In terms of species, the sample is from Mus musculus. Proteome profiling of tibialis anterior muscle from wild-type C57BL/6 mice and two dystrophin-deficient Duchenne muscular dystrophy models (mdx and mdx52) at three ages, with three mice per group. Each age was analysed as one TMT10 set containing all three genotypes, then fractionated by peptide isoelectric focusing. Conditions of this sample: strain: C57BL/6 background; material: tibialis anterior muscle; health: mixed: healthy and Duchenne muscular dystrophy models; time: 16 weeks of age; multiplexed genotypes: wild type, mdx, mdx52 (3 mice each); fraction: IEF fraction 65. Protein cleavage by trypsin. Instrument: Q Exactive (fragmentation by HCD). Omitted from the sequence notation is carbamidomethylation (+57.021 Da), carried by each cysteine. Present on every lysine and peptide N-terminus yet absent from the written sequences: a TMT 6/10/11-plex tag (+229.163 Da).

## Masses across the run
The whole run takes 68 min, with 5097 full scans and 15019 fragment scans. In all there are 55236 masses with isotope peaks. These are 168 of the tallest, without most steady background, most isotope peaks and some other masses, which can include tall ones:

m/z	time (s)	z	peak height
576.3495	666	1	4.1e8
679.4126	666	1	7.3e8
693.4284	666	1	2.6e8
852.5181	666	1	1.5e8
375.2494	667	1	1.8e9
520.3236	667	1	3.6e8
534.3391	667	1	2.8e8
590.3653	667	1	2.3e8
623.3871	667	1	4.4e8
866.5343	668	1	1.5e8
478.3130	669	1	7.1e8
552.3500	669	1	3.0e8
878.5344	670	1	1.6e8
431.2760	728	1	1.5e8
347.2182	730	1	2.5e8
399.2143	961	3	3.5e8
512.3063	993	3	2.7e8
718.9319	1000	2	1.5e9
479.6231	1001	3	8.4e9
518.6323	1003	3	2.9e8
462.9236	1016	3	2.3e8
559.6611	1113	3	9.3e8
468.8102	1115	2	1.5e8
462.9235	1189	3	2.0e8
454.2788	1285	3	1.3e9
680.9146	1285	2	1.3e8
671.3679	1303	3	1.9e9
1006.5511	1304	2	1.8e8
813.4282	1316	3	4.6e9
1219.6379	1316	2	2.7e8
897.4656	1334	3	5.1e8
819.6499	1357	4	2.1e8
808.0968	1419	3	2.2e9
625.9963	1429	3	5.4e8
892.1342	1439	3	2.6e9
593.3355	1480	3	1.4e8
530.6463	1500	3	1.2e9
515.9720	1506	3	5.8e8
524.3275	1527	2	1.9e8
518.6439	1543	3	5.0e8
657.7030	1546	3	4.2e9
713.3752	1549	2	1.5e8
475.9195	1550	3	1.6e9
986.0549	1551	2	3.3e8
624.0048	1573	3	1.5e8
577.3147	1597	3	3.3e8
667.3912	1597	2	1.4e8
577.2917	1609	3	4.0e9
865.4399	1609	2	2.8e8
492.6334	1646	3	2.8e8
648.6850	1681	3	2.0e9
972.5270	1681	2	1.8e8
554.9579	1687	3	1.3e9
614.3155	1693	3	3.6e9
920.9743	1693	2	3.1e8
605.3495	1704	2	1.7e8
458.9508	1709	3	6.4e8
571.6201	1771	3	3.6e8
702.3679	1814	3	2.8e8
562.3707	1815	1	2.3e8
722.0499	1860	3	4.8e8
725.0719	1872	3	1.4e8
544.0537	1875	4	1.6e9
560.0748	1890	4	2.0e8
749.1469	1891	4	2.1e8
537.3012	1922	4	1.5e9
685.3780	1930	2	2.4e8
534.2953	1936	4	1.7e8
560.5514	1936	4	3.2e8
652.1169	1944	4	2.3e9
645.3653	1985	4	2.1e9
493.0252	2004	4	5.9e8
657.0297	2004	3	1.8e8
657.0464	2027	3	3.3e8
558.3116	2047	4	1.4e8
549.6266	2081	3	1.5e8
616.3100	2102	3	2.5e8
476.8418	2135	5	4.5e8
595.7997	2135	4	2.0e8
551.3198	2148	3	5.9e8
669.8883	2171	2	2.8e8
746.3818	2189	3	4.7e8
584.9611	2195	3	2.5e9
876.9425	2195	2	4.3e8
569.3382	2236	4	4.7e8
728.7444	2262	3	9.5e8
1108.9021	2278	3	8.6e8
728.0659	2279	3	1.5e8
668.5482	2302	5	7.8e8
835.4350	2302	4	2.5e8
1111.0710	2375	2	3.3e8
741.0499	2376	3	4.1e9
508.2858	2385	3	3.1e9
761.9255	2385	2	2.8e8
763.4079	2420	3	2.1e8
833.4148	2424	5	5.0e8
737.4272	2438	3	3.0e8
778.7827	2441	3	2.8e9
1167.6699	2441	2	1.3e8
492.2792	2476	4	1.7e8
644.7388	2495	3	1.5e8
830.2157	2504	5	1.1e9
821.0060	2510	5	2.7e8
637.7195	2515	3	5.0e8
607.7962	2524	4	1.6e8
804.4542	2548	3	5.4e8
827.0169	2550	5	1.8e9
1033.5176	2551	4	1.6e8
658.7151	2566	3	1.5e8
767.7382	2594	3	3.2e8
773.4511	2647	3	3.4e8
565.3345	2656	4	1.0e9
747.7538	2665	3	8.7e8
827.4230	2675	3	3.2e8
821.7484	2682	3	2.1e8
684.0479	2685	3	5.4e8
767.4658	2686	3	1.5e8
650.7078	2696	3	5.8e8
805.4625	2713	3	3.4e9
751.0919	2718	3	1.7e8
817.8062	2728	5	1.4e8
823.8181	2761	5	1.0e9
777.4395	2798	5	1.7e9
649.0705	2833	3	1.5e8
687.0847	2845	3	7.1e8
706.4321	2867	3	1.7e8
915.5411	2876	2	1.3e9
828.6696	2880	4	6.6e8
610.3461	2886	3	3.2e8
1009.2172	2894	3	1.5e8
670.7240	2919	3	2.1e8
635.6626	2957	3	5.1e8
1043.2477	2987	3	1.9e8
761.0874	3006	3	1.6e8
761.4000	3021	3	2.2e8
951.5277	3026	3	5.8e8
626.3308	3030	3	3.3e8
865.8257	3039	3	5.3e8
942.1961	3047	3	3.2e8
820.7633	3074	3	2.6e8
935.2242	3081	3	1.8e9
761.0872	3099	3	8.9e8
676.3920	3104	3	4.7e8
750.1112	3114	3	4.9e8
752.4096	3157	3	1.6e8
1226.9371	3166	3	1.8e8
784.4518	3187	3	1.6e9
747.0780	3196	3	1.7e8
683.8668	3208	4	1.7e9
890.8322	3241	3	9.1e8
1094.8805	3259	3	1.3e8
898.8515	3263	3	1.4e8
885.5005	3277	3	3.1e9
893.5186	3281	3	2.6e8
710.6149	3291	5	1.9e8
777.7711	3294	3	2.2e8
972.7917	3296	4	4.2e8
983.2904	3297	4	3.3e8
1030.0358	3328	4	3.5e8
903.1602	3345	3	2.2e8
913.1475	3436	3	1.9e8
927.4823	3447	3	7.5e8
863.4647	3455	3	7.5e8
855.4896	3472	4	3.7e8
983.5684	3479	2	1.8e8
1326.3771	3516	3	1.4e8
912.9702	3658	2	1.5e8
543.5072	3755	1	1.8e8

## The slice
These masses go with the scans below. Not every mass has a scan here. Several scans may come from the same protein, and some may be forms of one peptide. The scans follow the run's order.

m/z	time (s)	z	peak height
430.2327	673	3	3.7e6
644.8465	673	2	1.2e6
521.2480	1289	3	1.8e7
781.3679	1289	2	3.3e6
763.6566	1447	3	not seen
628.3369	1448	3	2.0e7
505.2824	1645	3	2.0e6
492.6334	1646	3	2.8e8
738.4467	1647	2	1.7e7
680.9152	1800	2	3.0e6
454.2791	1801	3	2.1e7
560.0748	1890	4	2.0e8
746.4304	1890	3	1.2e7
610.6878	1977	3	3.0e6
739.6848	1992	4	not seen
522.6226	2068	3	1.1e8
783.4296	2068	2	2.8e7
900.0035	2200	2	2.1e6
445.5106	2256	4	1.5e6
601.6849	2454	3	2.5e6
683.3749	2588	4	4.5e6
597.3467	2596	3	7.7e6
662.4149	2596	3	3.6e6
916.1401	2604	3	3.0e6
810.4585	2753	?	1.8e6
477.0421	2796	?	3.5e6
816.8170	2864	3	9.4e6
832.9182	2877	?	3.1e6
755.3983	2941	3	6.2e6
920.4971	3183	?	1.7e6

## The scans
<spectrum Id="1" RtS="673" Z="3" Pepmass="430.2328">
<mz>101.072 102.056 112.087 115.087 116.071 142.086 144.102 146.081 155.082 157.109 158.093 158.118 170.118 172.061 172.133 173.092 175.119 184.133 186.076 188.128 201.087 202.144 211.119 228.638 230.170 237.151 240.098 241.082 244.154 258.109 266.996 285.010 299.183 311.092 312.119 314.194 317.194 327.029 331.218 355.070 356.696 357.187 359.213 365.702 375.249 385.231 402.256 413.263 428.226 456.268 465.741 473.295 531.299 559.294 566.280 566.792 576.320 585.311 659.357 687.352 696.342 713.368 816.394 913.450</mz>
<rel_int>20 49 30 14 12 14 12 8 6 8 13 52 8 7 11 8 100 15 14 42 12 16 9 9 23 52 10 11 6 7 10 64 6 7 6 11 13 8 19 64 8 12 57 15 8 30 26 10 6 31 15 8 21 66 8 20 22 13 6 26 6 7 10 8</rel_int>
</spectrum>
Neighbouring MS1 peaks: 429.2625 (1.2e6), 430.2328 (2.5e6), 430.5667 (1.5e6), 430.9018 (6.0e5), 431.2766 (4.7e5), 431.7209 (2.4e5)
Best candidate: EAEQEAARR
Match confidence: almost certain, 99%
From: Plectin (Plec, Q9QXS1)
Fragment annotation: [(175.119, "y(1)+"), (331.218, "y(2)+"), (402.256, "y(3)+"), (473.295, "y(4)+"), (237.151, "y(4)++"), (365.702, "y(6)++"), (465.741, "y(8)++"), (359.213, "b(1)+"), (559.294, "b(3)+"), (687.352, "b(4)+"), (816.394, "b(5)+"), (157.109, "y(1)-H2O+"), (158.093, "y(1)-NH3+"), (314.194, "y(2)-NH3+"), (385.231, "y(3)-NH3+"), (456.268, "y(4)-NH3+"), (228.638, "y(4)-NH3++"), (585.311, "y(5)-NH3+"), (713.368, "y(6)-NH3+"), (356.696, "y(6)-H2O++"), (357.187, "y(6)-NH3++"), (913.450, "y(8)-NH3+"), (531.299, "a(3)+"), (659.357, "a(4)+"), (173.092, "AE-CO internal"), (201.087, "AE internal"), (240.098, "EQ-H2O internal"), (258.109, "EQ internal"), (299.183, "AAR internal"), (428.226, "EAAR internal"), (101.072, "Q immonium"), (102.056, "E immonium"), (112.087, "R-NH3 immonium"), (230.170, "intact tag")]

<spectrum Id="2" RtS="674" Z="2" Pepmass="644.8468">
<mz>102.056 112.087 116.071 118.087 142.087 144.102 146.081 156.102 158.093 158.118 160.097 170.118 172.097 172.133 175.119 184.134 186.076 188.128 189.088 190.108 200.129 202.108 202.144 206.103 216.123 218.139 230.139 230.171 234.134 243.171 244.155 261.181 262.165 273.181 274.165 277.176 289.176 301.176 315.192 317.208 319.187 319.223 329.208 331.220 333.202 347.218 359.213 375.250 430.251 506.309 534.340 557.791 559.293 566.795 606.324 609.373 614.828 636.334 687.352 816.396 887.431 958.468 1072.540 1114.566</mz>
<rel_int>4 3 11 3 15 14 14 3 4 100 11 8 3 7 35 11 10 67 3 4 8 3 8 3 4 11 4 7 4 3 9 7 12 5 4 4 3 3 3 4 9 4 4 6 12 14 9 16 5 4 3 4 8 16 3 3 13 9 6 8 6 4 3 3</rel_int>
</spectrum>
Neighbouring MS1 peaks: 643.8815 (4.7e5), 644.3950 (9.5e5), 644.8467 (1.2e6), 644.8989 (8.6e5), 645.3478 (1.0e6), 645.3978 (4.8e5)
Same neutral mass as scan 1, in a different charge state and at about the same time. The peaks in common include scan 1's b(1)+, b(3)+, b(4)+, b(5)+, y(1)+ and y(2)+.
Best candidate: EAEQEAARR
Match confidence: almost certain, 99%
From: Plectin (Plec, Q9QXS1)
Fragment annotation: [(175.119, "y(1)+"), (331.220, "y(2)+"), (359.213, "b(1)+"), (430.251, "b(2)+"), (559.293, "b(3)+"), (687.352, "b(4)+"), (816.396, "b(5)+"), (887.431, "b(6)+"), (958.468, "b(7)+"), (1114.566, "b(8)+"), (557.791, "b(8)++"), (158.093, "y(1)-NH3+"), (636.334, "parent-NH3++"), (102.056, "E immonium"), (112.087, "R-NH3 immonium"), (230.171, "intact tag")]

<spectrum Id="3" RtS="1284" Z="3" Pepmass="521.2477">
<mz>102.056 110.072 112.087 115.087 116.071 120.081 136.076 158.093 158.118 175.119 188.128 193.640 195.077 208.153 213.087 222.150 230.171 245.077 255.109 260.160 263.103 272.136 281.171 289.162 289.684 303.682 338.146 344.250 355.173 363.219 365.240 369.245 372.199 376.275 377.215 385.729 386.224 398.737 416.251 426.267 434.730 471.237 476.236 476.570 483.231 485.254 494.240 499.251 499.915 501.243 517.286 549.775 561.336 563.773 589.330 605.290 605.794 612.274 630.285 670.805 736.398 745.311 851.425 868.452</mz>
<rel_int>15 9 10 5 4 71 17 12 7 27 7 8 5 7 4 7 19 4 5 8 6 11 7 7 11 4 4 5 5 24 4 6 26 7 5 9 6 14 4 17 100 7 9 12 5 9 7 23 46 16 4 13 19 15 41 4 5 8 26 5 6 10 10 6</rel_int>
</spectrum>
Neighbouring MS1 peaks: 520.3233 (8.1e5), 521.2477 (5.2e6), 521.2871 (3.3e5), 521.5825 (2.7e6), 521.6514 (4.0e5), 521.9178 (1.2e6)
Best candidate: RGYFDEEM(+15.99)NR
Match confidence: almost certain, 99%
From: Plectin (Plec, Q9QXS1)
Fragment annotation: [(175.119, "y(1)+"), (289.162, "y(2)+"), (193.640, "b(1)++"), (222.150, "b(2)++"), (303.682, "b(3)++"), (377.215, "b(4)++"), (868.452, "b(5)+"), (434.730, "b(5)++"), (499.251, "b(6)++"), (563.773, "b(7)++"), (158.093, "y(1)-NH3+"), (272.136, "y(2)-NH3+"), (372.199, "y(3)-CH4SO+"), (501.243, "y(4)-CH4SO+"), (630.285, "y(5)-CH4SO+"), (745.311, "y(6)-CH4SO+"), (426.267, "b(2)-NH3+"), (589.330, "b(3)-NH3+"), (736.398, "b(4)-NH3+"), (851.425, "b(5)-NH3+"), (499.915, "parent-CH4SO+++"), (245.077, "DE internal"), (263.103, "FD internal"), (102.056, "E immonium"), (112.087, "R-NH3 immonium"), (120.081, "F immonium"), (136.076, "Y immonium"), (230.171, "intact tag")]

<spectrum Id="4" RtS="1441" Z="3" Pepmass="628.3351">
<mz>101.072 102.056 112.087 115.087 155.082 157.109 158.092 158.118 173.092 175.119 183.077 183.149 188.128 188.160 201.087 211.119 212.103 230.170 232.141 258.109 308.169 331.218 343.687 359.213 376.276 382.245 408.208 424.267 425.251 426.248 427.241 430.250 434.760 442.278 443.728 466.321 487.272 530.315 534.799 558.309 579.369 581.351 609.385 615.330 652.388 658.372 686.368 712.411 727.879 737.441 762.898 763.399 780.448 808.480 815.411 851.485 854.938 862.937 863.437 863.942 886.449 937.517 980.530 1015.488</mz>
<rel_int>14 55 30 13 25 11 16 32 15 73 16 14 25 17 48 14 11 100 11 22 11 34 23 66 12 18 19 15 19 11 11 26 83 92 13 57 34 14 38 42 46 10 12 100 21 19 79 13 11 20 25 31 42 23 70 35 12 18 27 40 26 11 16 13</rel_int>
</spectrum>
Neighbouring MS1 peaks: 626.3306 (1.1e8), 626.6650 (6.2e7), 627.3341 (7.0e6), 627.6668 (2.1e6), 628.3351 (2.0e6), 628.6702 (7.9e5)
Best candidate: EAGAGAEAEAGAARPLGR
Match confidence: almost certain, 99%
From: Nuclear protein localization protein 4 homolog (Nploc4, A0A991EQV5)
Fragment annotation: [(175.119, "y(1)+"), (232.141, "y(2)+"), (442.278, "y(4)+"), (434.760, "y(9)++"), (534.799, "y(11)++"), (762.898, "y(17)++"), (359.213, "b(1)+"), (430.250, "b(2)+"), (487.272, "b(3)+"), (558.309, "b(4)+"), (615.330, "b(5)+"), (686.368, "b(6)+"), (815.411, "b(7)+"), (886.449, "b(8)+"), (1015.488, "b(9)+"), (854.938, "b(17)++"), (157.109, "y(1)-H2O+"), (158.092, "y(1)-NH3+"), (424.267, "y(4)-H2O+"), (425.251, "y(4)-NH3+"), (581.351, "y(5)-NH3+"), (652.388, "y(6)-NH3+"), (780.448, "y(8)-NH3+"), (851.485, "y(9)-NH3+"), (426.248, "y(9)-NH3++"), (980.530, "y(10)-NH3+"), (331.218, "a(1)+"), (530.315, "a(4)+"), (658.372, "a(6)+"), (173.092, "AE-CO internal"), (183.077, "AE-H2O internal"), (201.087, "AE internal"), (258.109, "GAE internal"), (102.056, "E immonium"), (112.087, "R-NH3 immonium"), (230.170, "intact tag"), (763.399, "y(17)++ M+1")]

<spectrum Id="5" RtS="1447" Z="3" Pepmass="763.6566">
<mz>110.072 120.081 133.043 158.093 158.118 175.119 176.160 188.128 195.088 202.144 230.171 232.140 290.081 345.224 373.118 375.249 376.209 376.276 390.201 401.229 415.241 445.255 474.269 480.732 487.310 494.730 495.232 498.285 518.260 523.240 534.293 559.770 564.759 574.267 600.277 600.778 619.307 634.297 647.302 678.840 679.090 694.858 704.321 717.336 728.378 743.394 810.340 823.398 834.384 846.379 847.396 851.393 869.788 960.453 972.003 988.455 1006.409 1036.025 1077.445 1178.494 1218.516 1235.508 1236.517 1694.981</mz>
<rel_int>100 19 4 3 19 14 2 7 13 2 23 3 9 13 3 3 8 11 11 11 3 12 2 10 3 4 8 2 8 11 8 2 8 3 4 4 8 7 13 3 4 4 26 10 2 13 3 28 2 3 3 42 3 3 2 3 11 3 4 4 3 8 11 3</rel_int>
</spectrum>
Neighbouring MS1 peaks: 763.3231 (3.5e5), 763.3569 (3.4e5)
Best candidate: CQEGFHGTACEM(+15.99)CELGR isolated at M+2
Match confidence: almost certain, 99%
From: Stabilin-1 (Stab1, Q8R4Y4)
Fragment annotation: [(175.119, "y(1)+"), (232.140, "y(2)+"), (345.224, "y(3)+"), (474.269, "y(4)+"), (634.297, "y(5)+"), (390.201, "b(1)+"), (518.260, "b(2)+"), (647.302, "b(3)+"), (704.321, "b(4)+"), (851.393, "b(5)+"), (988.455, "b(6)+"), (494.730, "b(6)++"), (523.240, "b(7)++"), (158.093, "y(1)-NH3+"), (717.336, "y(6)-CH4SO+"), (846.379, "y(7)-CH4SO+"), (1006.409, "y(8)-CH4SO+"), (1077.445, "y(9)-CH4SO+"), (1178.494, "y(10)-CH4SO+"), (1235.508, "y(11)-CH4SO+"), (564.759, "b(8)-H2O++"), (600.277, "b(9)-H2O++"), (619.307, "a(3)+"), (823.398, "a(5)+"), (960.453, "a(6)+"), (195.088, "HG internal"), (290.081, "CE internal"), (110.072, "H immonium"), (120.081, "F immonium"), (133.043, "C(cam) immonium"), (230.171, "intact tag"), (495.232, "b(6)++ M+1"), (600.778, "b(9)-H2O++ M+1"), (1236.517, "y(11)-CH4SO+ M+1")]

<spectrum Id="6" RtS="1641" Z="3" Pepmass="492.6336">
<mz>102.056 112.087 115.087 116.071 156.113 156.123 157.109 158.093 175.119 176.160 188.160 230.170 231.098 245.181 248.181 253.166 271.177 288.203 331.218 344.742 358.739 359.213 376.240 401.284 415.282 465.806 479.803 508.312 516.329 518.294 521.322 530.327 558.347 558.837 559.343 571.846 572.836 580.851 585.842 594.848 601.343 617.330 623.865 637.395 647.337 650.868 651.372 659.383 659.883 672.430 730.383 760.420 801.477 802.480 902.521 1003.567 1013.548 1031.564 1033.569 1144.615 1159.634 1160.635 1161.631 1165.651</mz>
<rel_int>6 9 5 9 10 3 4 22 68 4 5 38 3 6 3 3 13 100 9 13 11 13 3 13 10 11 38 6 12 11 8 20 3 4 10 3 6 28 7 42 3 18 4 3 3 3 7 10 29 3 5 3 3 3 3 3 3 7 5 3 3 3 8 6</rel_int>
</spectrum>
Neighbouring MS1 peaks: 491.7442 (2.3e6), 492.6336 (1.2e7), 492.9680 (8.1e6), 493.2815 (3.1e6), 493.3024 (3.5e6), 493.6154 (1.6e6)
Best candidate: EKIETELR
Match confidence: almost certain, 99%
From: 14-3-3 protein zeta/delta (Ywhaz, P63101)
Fragment annotation: [(175.119, "y(1)+"), (288.203, "y(2)+"), (518.294, "y(4)+"), (647.337, "y(5)+"), (760.420, "y(6)+"), (559.343, "y(7)++"), (359.213, "b(1)+"), (358.739, "b(2)++"), (415.282, "b(3)++"), (479.803, "b(4)++"), (530.327, "b(5)++"), (594.848, "b(6)++"), (157.109, "y(1)-H2O+"), (158.093, "y(1)-NH3+"), (271.177, "y(2)-NH3+"), (521.322, "b(5)-H2O++"), (585.842, "b(6)-H2O++"), (331.218, "a(1)+"), (231.098, "ET internal"), (102.056, "E immonium"), (112.087, "R-NH3 immonium"), (230.170, "intact tag")]

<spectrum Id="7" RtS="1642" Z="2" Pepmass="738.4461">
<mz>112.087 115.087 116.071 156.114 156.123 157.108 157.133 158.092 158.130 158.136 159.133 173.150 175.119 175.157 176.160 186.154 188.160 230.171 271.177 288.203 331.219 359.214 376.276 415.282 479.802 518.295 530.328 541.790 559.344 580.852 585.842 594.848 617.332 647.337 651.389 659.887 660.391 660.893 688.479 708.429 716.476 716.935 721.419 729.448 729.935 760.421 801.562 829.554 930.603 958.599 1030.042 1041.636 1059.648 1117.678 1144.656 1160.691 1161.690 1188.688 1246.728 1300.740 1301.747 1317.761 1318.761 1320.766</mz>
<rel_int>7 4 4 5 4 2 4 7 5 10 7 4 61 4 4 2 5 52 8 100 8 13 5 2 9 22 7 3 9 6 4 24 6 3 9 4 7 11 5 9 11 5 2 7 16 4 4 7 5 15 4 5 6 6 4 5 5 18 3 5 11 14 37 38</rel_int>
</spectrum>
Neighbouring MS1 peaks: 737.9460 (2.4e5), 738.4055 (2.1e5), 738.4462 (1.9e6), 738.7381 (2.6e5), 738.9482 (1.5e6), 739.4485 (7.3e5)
Same neutral mass as scan 6, in a different charge state and at about the same time. Shared peaks include scan 6's b(5)++, b(6)++, y(1)+, y(2)+, y(4)+, y(5)+, y(6)+ and y(7)++.
Best candidate: EKIETELR
Match confidence: almost certain, 99%
From: 14-3-3 protein zeta/delta (Ywhaz, P63101)
Fragment annotation: [(175.119, "y(1)+"), (288.203, "y(2)+"), (518.295, "y(4)+"), (647.337, "y(5)+"), (760.421, "y(6)+"), (1117.678, "y(7)+"), (559.344, "y(7)++"), (359.214, "b(1)+"), (716.476, "b(2)+"), (829.554, "b(3)+"), (958.599, "b(4)+"), (479.802, "b(4)++"), (1059.648, "b(5)+"), (530.328, "b(5)++"), (1188.688, "b(6)+"), (594.848, "b(6)++"), (651.389, "b(7)++"), (157.108, "y(1)-H2O+"), (158.092, "y(1)-NH3+"), (271.177, "y(2)-NH3+"), (1041.636, "b(5)-H2O+"), (585.842, "b(6)-H2O++"), (331.219, "a(1)+"), (688.479, "a(2)+"), (801.562, "a(3)+"), (930.603, "a(4)+"), (1160.691, "a(6)+"), (729.448, "parent-H2O++"), (729.935, "parent-NH3++"), (112.087, "R-NH3 immonium"), (230.171, "intact tag"), (1161.690, "a(6)+ M+1")]

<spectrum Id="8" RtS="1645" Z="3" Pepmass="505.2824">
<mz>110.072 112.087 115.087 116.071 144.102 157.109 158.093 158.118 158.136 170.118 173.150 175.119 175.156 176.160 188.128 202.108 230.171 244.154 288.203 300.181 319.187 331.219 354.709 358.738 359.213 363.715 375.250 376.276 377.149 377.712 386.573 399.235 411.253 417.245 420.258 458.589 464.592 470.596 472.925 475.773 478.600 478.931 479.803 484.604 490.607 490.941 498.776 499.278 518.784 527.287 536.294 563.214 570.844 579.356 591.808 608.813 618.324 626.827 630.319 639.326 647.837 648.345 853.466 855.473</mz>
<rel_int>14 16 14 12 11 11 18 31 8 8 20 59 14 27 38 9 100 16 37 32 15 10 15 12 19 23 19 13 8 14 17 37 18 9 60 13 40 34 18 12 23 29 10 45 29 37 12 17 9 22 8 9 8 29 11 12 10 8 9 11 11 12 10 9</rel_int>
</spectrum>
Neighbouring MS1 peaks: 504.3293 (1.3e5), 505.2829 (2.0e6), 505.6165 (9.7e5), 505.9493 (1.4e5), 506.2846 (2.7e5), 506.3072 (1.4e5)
Compared with scan 6, this peptide measures about 37.95 Da heavier. Shared peaks include scan 6's y(1)+ and y(2)+. Shifted by that mass, divided by the ion's charge: that scan's b(2)++ to 377.712, b(4)++ to 498.776.
Best candidate: EKIETELR and a calcium ion in place of two protons (+37.947 Da), position not fixed by the fragments
Match confidence: highly likely, 90%
From: 14-3-3 protein zeta/delta (Ywhaz, P63101)
Fragment annotation: [(175.119, "y(1)+"), (288.203, "y(2)+"), (417.245, "y(3)+"), (377.712, "b(2)++"), (498.776, "b(4)++"), (157.109, "y(1)-H2O+"), (158.093, "y(1)-NH3+"), (399.235, "y(3)-H2O+"), (499.278, "parent-H2O+++"), (112.087, "R-NH3 immonium"), (230.171, "intact tag")]

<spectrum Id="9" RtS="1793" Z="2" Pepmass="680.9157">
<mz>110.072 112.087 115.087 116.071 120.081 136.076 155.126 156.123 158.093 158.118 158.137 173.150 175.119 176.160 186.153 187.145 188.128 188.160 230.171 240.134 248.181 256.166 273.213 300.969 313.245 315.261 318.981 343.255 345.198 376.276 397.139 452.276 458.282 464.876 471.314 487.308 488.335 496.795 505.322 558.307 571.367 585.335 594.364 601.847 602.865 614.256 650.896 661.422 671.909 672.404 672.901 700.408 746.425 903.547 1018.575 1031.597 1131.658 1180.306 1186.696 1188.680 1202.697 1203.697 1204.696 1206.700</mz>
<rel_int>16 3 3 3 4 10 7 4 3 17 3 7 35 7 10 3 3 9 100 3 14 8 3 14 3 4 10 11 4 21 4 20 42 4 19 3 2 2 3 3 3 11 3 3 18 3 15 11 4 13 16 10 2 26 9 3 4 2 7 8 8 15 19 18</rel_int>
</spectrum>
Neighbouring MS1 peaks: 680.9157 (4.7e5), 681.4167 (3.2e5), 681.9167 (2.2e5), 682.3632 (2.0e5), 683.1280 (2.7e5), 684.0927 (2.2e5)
Best candidate: IDLEKER
Match confidence: highly likely, 85%
Alternative assignments: none of these (less likely, 15%)
From: Ras-related protein Rab-21 (Rab21, P35282)
Fragment annotation: [(175.119, "y(1)+"), (661.422, "y(3)+"), (903.547, "y(5)+"), (452.276, "y(5)++"), (1018.575, "y(6)+"), (343.255, "b(1)+"), (458.282, "b(2)+"), (571.367, "b(3)+"), (700.408, "b(4)+"), (158.093, "y(1)-NH3+"), (315.261, "a(1)+"), (671.909, "parent-H2O++"), (672.404, "parent-NH3++"), (112.087, "R-NH3 immonium"), (230.171, "intact tag"), (672.901, "parent-NH3++ M+1")]

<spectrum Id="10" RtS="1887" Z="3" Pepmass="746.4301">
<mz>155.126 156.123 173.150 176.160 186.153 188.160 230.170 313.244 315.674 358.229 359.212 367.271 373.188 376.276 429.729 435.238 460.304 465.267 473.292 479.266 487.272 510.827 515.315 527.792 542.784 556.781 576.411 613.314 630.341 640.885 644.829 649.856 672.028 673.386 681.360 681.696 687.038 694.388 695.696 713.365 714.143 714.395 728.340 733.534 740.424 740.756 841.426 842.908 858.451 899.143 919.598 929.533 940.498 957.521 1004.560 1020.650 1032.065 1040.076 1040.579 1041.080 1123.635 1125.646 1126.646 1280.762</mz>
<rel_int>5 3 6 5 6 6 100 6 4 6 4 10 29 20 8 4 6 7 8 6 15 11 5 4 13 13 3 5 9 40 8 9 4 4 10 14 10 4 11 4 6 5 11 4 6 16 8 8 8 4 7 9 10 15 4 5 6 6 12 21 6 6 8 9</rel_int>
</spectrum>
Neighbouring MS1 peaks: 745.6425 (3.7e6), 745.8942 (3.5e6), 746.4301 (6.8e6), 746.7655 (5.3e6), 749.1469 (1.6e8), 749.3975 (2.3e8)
Best candidate: ERDDLVPYTGEKK
Match confidence: almost certain, 99%
From: Tropomodulin-4 (Tmod4, Q9JLH8)
Fragment annotation: [(376.276, "y(1)+"), (733.534, "y(2)+"), (367.271, "y(2)++"), (919.598, "y(4)+"), (460.304, "y(4)++"), (1020.650, "y(5)+"), (510.827, "y(5)++"), (1280.762, "y(7)+"), (640.885, "y(7)++"), (359.212, "b(1)+"), (515.315, "b(2)+"), (630.341, "b(3)+"), (315.674, "b(3)++"), (373.188, "b(4)++"), (858.451, "b(5)+"), (429.729, "b(5)++"), (957.521, "b(6)+"), (479.266, "b(6)++"), (527.792, "b(7)++"), (613.314, "b(3)-NH3+"), (728.340, "b(4)-NH3+"), (841.426, "b(5)-NH3+"), (940.498, "b(6)-NH3+"), (740.424, "parent-H2O+++"), (740.756, "parent-NH3+++"), (230.170, "intact tag")]

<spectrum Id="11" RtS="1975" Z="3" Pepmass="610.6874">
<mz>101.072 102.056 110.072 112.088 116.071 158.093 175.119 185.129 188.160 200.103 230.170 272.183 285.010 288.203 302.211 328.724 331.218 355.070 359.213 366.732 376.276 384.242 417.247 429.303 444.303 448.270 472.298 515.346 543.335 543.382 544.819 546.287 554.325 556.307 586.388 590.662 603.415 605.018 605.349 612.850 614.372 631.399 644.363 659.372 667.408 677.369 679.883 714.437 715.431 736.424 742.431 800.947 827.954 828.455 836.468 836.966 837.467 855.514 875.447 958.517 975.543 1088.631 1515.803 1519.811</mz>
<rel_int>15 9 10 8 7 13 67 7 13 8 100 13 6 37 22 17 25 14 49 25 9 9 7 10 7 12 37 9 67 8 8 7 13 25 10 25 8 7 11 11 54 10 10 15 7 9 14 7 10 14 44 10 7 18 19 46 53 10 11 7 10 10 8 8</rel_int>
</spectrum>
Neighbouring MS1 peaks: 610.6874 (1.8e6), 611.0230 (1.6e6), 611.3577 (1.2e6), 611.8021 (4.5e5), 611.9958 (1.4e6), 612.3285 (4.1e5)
Best candidate: ELAAQLNEEAKR
Match confidence: almost certain, 99%
From: FACT complex subunit SPT16 (Supt16h, Q920B9)
Fragment annotation: [(175.119, "y(1)+"), (603.415, "y(3)+"), (302.211, "y(3)++"), (366.732, "y(4)++"), (975.543, "y(6)+"), (1088.631, "y(7)+"), (544.819, "y(7)++"), (644.363, "y(9)++"), (679.883, "y(10)++"), (736.424, "y(11)++"), (359.213, "b(1)+"), (472.298, "b(2)+"), (543.335, "b(3)+"), (614.372, "b(4)+"), (742.431, "b(5)+"), (855.514, "b(6)+"), (158.093, "y(1)-NH3+"), (586.388, "y(3)-NH3+"), (715.431, "y(4)-NH3+"), (958.517, "y(6)-NH3+"), (331.218, "a(1)+"), (444.303, "a(2)+"), (714.437, "a(5)+"), (605.018, "parent-NH3+++"), (185.129, "LA internal"), (200.103, "AQ internal"), (429.303, "AK internal"), (101.072, "Q immonium"), (102.056, "E immonium"), (112.088, "R-NH3 immonium"), (230.170, "intact tag"), (605.349, "parent-NH3+++ M+1")]

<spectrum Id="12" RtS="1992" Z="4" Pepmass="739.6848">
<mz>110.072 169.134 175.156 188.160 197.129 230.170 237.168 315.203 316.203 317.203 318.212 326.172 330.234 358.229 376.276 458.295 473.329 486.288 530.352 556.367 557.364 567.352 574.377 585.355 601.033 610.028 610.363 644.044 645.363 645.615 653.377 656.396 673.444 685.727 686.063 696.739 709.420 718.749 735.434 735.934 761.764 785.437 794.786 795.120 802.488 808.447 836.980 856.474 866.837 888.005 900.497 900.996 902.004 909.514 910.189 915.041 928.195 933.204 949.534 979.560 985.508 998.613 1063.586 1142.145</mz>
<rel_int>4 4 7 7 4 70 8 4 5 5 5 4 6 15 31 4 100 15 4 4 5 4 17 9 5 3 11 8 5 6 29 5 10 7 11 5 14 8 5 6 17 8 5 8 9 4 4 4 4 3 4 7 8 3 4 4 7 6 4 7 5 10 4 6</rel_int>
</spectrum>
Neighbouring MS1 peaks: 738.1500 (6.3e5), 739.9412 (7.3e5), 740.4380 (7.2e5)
Best candidate: QQVAEAEKKEEPVEVTPK
Match confidence: almost certain, 99%
From: Surfeit locus protein 6 (Surf6, P70279)
Fragment annotation: [(376.276, "y(1)+"), (473.329, "y(2)+"), (237.168, "y(2)++"), (574.377, "y(3)+"), (673.444, "y(4)+"), (802.488, "y(5)+"), (998.613, "y(7)+"), (866.837, "y(17)+++"), (358.229, "b(1)+"), (486.288, "b(2)+"), (585.355, "b(3)+"), (656.396, "b(4)+"), (785.437, "b(5)+"), (856.474, "b(6)+"), (985.508, "b(7)+"), (567.352, "b(9)+++"), (915.041, "b(10)++"), (610.363, "b(10)+++"), (979.560, "b(11)++"), (653.377, "b(11)+++"), (685.727, "b(12)+++"), (718.749, "b(13)+++"), (1142.145, "b(14)++"), (761.764, "b(14)+++"), (794.786, "b(15)+++"), (556.367, "y(3)-H2O+"), (330.234, "a(1)+"), (458.295, "a(2)+"), (557.364, "a(3)+"), (735.434, "parent-NH3++++"), (169.134, "PV-CO internal"), (197.129, "PV internal"), (326.172, "EPV internal"), (230.170, "intact tag"), (686.063, "b(12)+++ M+1"), (795.120, "b(15)+++ M+1")]

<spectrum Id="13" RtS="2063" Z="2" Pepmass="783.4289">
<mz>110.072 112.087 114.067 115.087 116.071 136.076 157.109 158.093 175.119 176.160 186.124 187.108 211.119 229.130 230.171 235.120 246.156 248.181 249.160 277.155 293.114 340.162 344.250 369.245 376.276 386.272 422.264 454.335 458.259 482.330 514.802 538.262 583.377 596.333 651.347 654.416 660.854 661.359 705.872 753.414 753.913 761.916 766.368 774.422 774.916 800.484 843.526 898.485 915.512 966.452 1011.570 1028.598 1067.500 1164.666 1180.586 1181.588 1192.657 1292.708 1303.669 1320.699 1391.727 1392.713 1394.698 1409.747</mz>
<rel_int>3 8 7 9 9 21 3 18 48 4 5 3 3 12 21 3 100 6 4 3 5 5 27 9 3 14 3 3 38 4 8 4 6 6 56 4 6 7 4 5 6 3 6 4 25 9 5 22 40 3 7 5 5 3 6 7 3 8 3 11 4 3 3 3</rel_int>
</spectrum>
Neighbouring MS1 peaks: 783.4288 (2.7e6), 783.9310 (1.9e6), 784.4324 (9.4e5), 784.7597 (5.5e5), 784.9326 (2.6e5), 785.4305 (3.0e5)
Best candidate: RLTAEDLYEAR
Match confidence: almost certain, 99%
From: Plectin (Plec, Q9QXS1)
Fragment annotation: [(175.119, "y(1)+"), (246.156, "y(2)+"), (538.262, "y(4)+"), (651.347, "y(5)+"), (766.368, "y(6)+"), (966.452, "y(8)+"), (1067.500, "y(9)+"), (1180.586, "y(10)+"), (386.272, "b(1)+"), (800.484, "b(5)+"), (915.512, "b(6)+"), (458.259, "b(6)++"), (1028.598, "b(7)+"), (514.802, "b(7)++"), (596.333, "b(8)++"), (1320.699, "b(9)+"), (660.854, "b(9)++"), (1391.727, "b(10)+"), (157.109, "y(1)-H2O+"), (158.093, "y(1)-NH3+"), (229.130, "y(2)-NH3+"), (482.330, "b(2)-NH3+"), (583.377, "b(3)-NH3+"), (654.416, "b(4)-NH3+"), (898.485, "b(6)-NH3+"), (1011.570, "b(7)-NH3+"), (1303.669, "b(9)-NH3+"), (1292.708, "a(9)+"), (774.422, "parent-H2O++"), (774.916, "parent-NH3++"), (249.160, "LY-CO internal"), (277.155, "LY internal"), (293.114, "YE internal"), (112.087, "R-NH3 immonium"), (136.076, "Y immonium"), (230.171, "intact tag"), (661.359, "b(9)++ M+1"), (1181.588, "y(10)+ M+1")]

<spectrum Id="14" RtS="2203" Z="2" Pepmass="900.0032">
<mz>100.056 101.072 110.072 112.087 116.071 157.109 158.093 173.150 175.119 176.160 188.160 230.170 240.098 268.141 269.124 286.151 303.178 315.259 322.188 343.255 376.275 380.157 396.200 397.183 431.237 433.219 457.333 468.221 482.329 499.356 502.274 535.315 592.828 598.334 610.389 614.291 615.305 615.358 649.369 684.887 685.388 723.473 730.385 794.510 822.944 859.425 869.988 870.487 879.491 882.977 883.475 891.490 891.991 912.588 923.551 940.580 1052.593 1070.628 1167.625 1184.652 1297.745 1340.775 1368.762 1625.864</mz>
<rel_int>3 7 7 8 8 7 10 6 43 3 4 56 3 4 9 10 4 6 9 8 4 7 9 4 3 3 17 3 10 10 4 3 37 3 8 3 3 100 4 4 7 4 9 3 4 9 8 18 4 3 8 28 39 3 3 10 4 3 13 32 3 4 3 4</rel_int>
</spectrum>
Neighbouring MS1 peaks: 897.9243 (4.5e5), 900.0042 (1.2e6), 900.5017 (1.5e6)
Best candidate: LRQLAEEDLAQQR
Match confidence: almost certain, 99%
From: Plectin (Plec, Q9QXS1)
Fragment annotation: [(175.119, "y(1)+"), (303.178, "y(2)+"), (431.237, "y(3)+"), (502.274, "y(4)+"), (615.358, "y(5)+"), (730.385, "y(6)+"), (859.425, "y(7)+"), (343.255, "b(1)+"), (499.356, "b(2)+"), (940.580, "b(6)+"), (535.315, "b(7)++"), (1184.652, "b(8)+"), (592.828, "b(8)++"), (1297.745, "b(9)+"), (649.369, "b(9)++"), (1368.762, "b(10)+"), (684.887, "b(10)++"), (157.109, "y(1)-H2O+"), (158.093, "y(1)-NH3+"), (286.151, "y(2)-NH3+"), (598.334, "y(5)-NH3+"), (482.329, "b(2)-NH3+"), (610.389, "b(3)-NH3+"), (723.473, "b(4)-NH3+"), (794.510, "b(5)-NH3+"), (923.551, "b(6)-NH3+"), (1052.593, "b(7)-NH3+"), (1167.625, "b(8)-NH3+"), (315.259, "a(1)+"), (912.588, "a(6)+"), (1340.775, "a(10)+"), (891.490, "parent-NH3++"), (101.072, "Q immonium"), (112.087, "R-NH3 immonium"), (230.170, "intact tag"), (891.991, "parent-NH3++ M+1")]

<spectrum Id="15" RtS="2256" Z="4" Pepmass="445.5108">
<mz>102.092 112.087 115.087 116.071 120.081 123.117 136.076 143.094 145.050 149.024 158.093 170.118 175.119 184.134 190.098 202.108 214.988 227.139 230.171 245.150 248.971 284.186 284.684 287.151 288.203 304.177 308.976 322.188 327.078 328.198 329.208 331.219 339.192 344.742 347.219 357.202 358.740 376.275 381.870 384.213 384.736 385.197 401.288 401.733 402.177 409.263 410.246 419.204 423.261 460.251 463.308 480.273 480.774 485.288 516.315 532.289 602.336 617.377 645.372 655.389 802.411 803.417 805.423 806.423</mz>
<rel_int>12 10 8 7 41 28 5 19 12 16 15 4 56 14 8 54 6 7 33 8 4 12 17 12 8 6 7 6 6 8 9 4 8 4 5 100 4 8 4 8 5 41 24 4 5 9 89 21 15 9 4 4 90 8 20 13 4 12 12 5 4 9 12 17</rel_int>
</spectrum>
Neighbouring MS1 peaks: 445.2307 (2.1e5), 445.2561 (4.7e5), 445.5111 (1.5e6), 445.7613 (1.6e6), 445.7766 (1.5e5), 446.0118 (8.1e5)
Best candidate: EKEDFRDLIR
Match confidence: almost certain, 99%
From: NEDD8-activating enzyme E1 regulatory subunit (Nae1, Q8VBW6)
Fragment annotation: [(175.119, "y(1)+"), (288.203, "y(2)+"), (401.288, "y(3)+"), (516.315, "y(4)+"), (410.246, "y(6)++"), (358.740, "b(2)++"), (423.261, "b(3)++"), (480.774, "b(4)++"), (460.251, "b(7)+++"), (158.093, "y(1)-NH3+"), (655.389, "y(5)-NH3+"), (328.198, "y(5)-NH3++"), (401.733, "y(6)-NH3++"), (331.219, "a(1)+"), (419.204, "DFR internal"), (532.289, "FRDL internal"), (602.336, "KED internal"), (112.087, "R-NH3 immonium"), (120.081, "F immonium"), (230.171, "intact tag")]

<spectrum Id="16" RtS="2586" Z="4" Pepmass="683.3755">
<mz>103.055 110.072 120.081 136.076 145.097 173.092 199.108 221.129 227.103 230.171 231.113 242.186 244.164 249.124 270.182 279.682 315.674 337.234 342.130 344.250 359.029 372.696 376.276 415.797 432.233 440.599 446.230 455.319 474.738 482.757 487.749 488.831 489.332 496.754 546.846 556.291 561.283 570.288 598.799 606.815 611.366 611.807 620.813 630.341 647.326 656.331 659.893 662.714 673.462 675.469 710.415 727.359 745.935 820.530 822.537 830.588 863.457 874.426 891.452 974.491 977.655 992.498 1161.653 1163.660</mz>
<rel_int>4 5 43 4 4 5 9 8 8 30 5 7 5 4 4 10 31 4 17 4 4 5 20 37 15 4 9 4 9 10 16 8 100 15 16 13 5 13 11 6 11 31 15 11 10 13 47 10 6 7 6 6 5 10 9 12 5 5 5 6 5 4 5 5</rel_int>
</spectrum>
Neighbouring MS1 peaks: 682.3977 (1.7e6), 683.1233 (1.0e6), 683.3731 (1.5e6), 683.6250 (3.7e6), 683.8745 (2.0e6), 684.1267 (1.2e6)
Best candidate: REDGGFTFTATPEDFPKK
Match confidence: almost certain, 99%
From: Transducin beta-like protein 2 (Tbl2, Q9R099)
Fragment annotation: [(376.276, "y(1)+"), (830.588, "y(3)+"), (415.797, "y(3)++"), (977.655, "y(4)+"), (489.332, "y(4)++"), (546.846, "y(5)++"), (611.366, "y(6)++"), (659.893, "y(7)++"), (710.415, "y(8)++"), (745.935, "y(9)++"), (630.341, "b(3)+"), (315.674, "b(3)++"), (372.696, "b(5)++"), (891.452, "b(6)+"), (446.230, "b(6)++"), (992.498, "b(7)+"), (496.754, "b(7)++"), (570.288, "b(8)++"), (620.813, "b(9)++"), (656.331, "b(10)++"), (727.359, "b(5)-NH3+"), (874.426, "b(6)-NH3+"), (974.491, "b(7)-H2O+"), (487.749, "b(7)-H2O++"), (561.283, "b(8)-H2O++"), (611.807, "b(9)-H2O++"), (647.326, "b(10)-H2O++"), (863.457, "a(6)+"), (145.097, "TA-CO internal"), (173.092, "TA internal"), (199.108, "TP internal"), (221.129, "FT-CO internal"), (227.103, "PE internal"), (231.113, "FT-H2O internal"), (249.124, "FT internal"), (342.130, "PED internal"), (455.319, "PK internal"), (120.081, "F immonium"), (230.171, "intact tag")]

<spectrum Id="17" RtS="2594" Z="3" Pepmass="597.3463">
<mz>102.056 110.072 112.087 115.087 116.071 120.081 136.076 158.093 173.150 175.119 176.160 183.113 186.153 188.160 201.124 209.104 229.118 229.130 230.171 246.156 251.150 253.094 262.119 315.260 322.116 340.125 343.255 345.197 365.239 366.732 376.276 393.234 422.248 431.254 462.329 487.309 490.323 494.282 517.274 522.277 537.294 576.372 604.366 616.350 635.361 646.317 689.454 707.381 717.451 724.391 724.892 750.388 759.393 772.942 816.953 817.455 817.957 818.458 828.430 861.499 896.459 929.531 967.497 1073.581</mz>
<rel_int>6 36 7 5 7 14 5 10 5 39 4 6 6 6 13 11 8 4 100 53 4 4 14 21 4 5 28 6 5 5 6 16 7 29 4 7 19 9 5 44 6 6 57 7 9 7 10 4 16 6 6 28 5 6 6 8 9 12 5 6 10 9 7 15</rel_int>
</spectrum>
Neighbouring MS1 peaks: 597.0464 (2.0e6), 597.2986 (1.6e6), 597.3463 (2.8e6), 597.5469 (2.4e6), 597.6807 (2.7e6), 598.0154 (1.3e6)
Best candidate: IFNIPDEKEAR
Match confidence: almost certain, 99%
From: Ubiquitin carboxyl-terminal hydrolase 15 (Usp15, Q8R5H1)
Fragment annotation: [(175.119, "y(1)+"), (246.156, "y(2)+"), (366.732, "y(4)++"), (861.499, "y(5)+"), (431.254, "y(5)++"), (1073.581, "y(7)+"), (537.294, "y(7)++"), (724.391, "y(10)++"), (343.255, "b(1)+"), (490.323, "b(2)+"), (604.366, "b(3)+"), (717.451, "b(4)+"), (929.531, "b(6)+"), (772.942, "b(9)++"), (158.093, "y(1)-NH3+"), (229.130, "y(2)-NH3+"), (422.248, "y(5)-H2O++"), (315.260, "a(1)+"), (462.329, "a(2)+"), (576.372, "a(3)+"), (689.454, "a(4)+"), (262.119, "FN internal"), (487.309, "EK internal"), (616.350, "EKE internal"), (828.430, "PDEKE internal"), (102.056, "E immonium"), (112.087, "R-NH3 immonium"), (120.081, "F immonium"), (230.171, "intact tag"), (724.892, "y(10)++ M+1")]

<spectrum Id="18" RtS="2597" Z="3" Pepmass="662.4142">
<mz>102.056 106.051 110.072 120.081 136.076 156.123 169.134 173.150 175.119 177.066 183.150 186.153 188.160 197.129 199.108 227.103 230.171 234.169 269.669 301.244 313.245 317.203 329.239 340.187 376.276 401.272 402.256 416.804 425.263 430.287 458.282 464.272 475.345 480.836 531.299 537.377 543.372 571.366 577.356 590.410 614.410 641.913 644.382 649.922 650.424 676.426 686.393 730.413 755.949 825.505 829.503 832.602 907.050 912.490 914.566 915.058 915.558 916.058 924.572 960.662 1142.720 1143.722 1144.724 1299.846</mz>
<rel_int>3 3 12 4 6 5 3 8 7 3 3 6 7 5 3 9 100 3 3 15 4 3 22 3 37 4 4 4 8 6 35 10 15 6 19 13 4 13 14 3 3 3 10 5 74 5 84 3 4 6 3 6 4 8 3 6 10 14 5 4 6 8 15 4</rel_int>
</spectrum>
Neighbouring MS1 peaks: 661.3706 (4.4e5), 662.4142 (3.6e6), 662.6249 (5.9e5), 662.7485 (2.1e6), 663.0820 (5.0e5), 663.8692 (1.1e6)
Best candidate: ATDKGKLAVK with a calcium ion in place of two protons (+37.947 Da) (unlocalised)
Match confidence: about even, 40%
Alternative assignments: none of these (about even, 60%)
From: Neuron navigator 1 (Nav1, Q8CH77), if the peptide is right
Fragment annotation: [(376.276, "y(1)+"), (475.345, "y(2)+"), (537.377, "y(6)++"), (402.256, "b(2)+"), (912.490, "b(4)+"), (755.949, "b(8)++"), (230.171, "intact tag")]

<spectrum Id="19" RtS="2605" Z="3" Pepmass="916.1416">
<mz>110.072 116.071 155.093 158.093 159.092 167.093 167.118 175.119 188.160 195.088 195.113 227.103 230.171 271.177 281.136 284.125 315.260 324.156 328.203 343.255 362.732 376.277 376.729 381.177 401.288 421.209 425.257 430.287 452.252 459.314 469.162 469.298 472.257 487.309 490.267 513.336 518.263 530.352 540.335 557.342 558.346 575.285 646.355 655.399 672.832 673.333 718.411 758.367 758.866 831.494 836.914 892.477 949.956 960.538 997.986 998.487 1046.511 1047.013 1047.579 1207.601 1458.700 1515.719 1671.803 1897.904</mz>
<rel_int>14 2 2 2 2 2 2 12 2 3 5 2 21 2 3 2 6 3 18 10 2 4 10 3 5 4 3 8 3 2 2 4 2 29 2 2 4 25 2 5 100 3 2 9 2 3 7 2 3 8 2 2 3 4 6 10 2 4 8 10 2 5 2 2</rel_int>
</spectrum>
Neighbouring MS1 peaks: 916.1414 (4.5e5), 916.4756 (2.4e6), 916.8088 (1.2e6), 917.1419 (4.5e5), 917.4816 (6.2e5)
Best candidate: LSGAPPPPEGVGGGHCSEISTELIR
Match confidence: almost certain, 99%
From: Conserved oligomeric Golgi complex subunit 4 (Cog4, Q8R1U1)
Fragment annotation: [(175.119, "y(1)+"), (401.288, "y(3)+"), (718.411, "y(6)+"), (831.494, "y(7)+"), (960.538, "y(8)+"), (1047.579, "y(9)+"), (1207.601, "y(10)+"), (672.832, "y(11)++"), (1458.700, "y(13)+"), (1515.719, "y(14)+"), (758.367, "y(14)++"), (1671.803, "y(16)+"), (1897.904, "y(18)+"), (997.986, "y(19)++"), (1046.511, "y(20)++"), (343.255, "b(1)+"), (430.287, "b(2)+"), (487.309, "b(3)+"), (558.346, "b(4)+"), (655.399, "b(5)+"), (158.093, "y(1)-NH3+"), (271.177, "y(2)-NH3+"), (472.257, "y(8)-NH3++"), (469.298, "b(3)-H2O+"), (540.335, "b(4)-H2O+"), (315.260, "a(1)+"), (459.314, "a(3)+"), (530.352, "a(4)+"), (167.093, "GH-CO internal"), (167.118, "PP-CO internal"), (195.088, "GH internal"), (195.113, "PP internal"), (227.103, "PE internal"), (284.125, "PEG internal"), (324.156, "PPE internal"), (381.177, "PPEG internal"), (421.209, "PPPE internal"), (518.263, "PPPPE internal"), (575.285, "PPPPEG internal"), (110.072, "H immonium"), (230.171, "intact tag"), (673.333, "y(11)++ M+1"), (758.866, "y(14)++ M+1"), (998.487, "y(19)++ M+1"), (1047.013, "y(20)++ M+1")]

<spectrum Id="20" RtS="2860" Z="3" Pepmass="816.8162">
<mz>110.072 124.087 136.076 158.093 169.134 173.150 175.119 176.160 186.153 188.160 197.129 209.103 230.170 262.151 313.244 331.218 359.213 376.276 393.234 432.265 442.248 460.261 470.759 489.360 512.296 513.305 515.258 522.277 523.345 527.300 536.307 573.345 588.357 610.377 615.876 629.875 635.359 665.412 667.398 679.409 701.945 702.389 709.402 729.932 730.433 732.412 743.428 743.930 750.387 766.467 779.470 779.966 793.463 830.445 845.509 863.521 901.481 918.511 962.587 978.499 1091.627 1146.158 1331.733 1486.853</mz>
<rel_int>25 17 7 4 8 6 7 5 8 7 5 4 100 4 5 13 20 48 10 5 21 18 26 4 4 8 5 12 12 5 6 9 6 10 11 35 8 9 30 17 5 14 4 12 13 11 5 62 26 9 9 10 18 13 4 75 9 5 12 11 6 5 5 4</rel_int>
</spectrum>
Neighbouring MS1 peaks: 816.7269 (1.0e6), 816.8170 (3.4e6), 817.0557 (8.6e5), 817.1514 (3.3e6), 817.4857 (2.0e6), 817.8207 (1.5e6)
Best candidate: ETLEQAKVEVPVGSFK
Match confidence: almost certain, 99%
From: Plectin (Plec, Q9QXS1)
Fragment annotation: [(376.276, "y(1)+"), (523.345, "y(2)+"), (610.377, "y(3)+"), (667.398, "y(4)+"), (766.467, "y(5)+"), (863.521, "y(6)+"), (432.265, "y(6)++"), (962.587, "y(7)+"), (1091.627, "y(8)+"), (359.213, "b(1)+"), (460.261, "b(2)+"), (573.345, "b(3)+"), (702.389, "b(4)+"), (830.445, "b(5)+"), (901.481, "b(6)+"), (629.875, "b(7)++"), (679.409, "b(8)++"), (1486.853, "b(9)+"), (743.930, "b(9)++"), (793.463, "b(10)++"), (845.509, "y(6)-H2O+"), (442.248, "b(2)-H2O+"), (331.218, "a(1)+"), (169.134, "VP-CO internal"), (197.129, "VP internal"), (230.170, "intact tag")]

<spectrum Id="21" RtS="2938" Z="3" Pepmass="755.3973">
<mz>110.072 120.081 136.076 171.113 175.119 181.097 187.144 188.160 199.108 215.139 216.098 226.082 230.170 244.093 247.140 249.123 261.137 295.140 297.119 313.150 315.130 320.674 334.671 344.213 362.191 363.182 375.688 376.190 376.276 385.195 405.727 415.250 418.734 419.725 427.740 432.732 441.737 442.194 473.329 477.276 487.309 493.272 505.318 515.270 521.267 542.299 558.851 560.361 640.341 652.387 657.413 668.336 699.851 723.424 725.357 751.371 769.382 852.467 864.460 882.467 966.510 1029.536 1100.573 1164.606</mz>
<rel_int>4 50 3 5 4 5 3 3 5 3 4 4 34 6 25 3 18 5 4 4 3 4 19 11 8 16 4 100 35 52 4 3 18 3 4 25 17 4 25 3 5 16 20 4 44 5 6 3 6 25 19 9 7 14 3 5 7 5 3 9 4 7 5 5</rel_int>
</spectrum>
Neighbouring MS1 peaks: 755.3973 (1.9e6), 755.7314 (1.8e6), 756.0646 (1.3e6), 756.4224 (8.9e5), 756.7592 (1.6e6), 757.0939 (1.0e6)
Best candidate: D(-18.01)GHFTLFAPTNEAFEK
Match confidence: highly likely, 85%
Alternative assignments: none of these (less likely, 15%)
From: Periostin (Postn, Q62009)
Fragment annotation: [(376.276, "y(1)+"), (505.318, "y(2)+"), (652.387, "y(3)+"), (723.424, "y(4)+"), (852.467, "y(5)+"), (966.510, "y(6)+"), (1164.606, "y(8)+"), (521.267, "b(3)+"), (261.137, "b(3)++"), (668.336, "b(4)+"), (334.671, "b(4)++"), (769.382, "b(5)+"), (385.195, "b(5)++"), (882.467, "b(6)+"), (441.737, "b(6)++"), (1029.536, "b(7)+"), (515.270, "b(7)++"), (1100.573, "b(8)+"), (487.309, "y(2)-H2O+"), (751.371, "b(5)-H2O+"), (376.190, "b(5)-H2O++"), (864.460, "b(6)-H2O+"), (432.732, "b(6)-H2O++"), (493.272, "a(3)+"), (640.341, "a(4)+"), (171.113, "PT-CO internal"), (181.097, "PT-H2O internal"), (187.144, "TL-CO internal"), (199.108, "PT internal"), (215.139, "TL internal"), (216.098, "TN internal"), (226.082, "NE-H2O internal"), (244.093, "NE internal"), (249.123, "FT internal"), (295.140, "PTN-H2O internal"), (297.119, "NEA-H2O internal"), (313.150, "PTN internal"), (315.130, "NEA internal"), (442.194, "PTNE internal"), (110.072, "H immonium"), (120.081, "F immonium"), (230.170, "intact tag")]

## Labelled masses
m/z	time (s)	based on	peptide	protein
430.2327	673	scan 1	EAEQEAARR	Plec
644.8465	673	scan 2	EAEQEAARR	Plec
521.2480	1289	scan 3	RGYFDEEM(+15.99)NR	Plec
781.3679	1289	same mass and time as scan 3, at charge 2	RGYFDEEM(+15.99)NR	Plec
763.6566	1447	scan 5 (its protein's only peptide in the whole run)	CQEGFHGTACEM(+15.99)CELGR isolated at M+2	Stab1 (rests on one peptide)
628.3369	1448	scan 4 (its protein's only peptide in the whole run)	EAGAGAEAEAGAARPLGR	Nploc4 (rests on one peptide)
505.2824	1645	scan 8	EKIETELR with a calcium ion in place of two protons (+37.947 Da) (unlocalised)	Ywhaz
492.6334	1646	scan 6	EKIETELR	Ywhaz
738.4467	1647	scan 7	EKIETELR	Ywhaz
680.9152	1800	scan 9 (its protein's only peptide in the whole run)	IDLEKER	Rab21 (rests on one peptide)
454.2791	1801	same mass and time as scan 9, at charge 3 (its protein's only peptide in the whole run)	IDLEKER	Rab21 (rests on one peptide)
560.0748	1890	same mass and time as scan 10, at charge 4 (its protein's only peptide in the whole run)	ERDDLVPYTGEKK	Tmod4 (rests on one peptide)
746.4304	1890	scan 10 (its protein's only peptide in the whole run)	ERDDLVPYTGEKK	Tmod4 (rests on one peptide)
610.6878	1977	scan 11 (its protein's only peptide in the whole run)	ELAAQLNEEAKR	Supt16h (rests on one peptide)
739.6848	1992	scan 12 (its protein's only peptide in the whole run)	QQVAEAEKKEEPVEVTPK	Surf6 (rests on one peptide)
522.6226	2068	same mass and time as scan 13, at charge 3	RLTAEDLYEAR	Plec
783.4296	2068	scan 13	RLTAEDLYEAR	Plec
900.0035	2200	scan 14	LRQLAEEDLAQQR	Plec
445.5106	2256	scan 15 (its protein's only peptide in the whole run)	EKEDFRDLIR	Nae1 (rests on one peptide)
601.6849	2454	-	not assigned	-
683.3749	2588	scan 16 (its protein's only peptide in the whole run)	REDGGFTFTATPEDFPKK	Tbl2 (rests on one peptide)
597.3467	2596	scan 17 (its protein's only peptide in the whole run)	IFNIPDEKEAR	Usp15 (rests on one peptide)
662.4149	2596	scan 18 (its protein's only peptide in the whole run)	ATDKGKLAVK with a calcium ion in place of two protons (+37.947 Da) (unlocalised) (only a guess)	Nav1, if the peptide is right (rests on one peptide)
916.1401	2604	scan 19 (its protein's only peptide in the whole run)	LSGAPPPPEGVGGGHCSEISTELIR	Cog4 (rests on one peptide)
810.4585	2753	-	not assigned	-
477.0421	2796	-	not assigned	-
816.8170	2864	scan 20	ETLEQAKVEVPVGSFK	Plec
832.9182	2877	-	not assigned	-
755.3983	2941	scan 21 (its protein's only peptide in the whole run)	D(-18.01)GHFTLFAPTNEAFEK	Postn (rests on one peptide)
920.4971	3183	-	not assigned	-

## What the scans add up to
- Scans 1, 2, 3, 13, 14 and 20: 5 peptides of Plectin (Plec, Q9QXS1). These scans cover residues 2286-2294, 2438-2450, 2976-2985, 3376-3391 and 3790-3800 of its 4691 residues.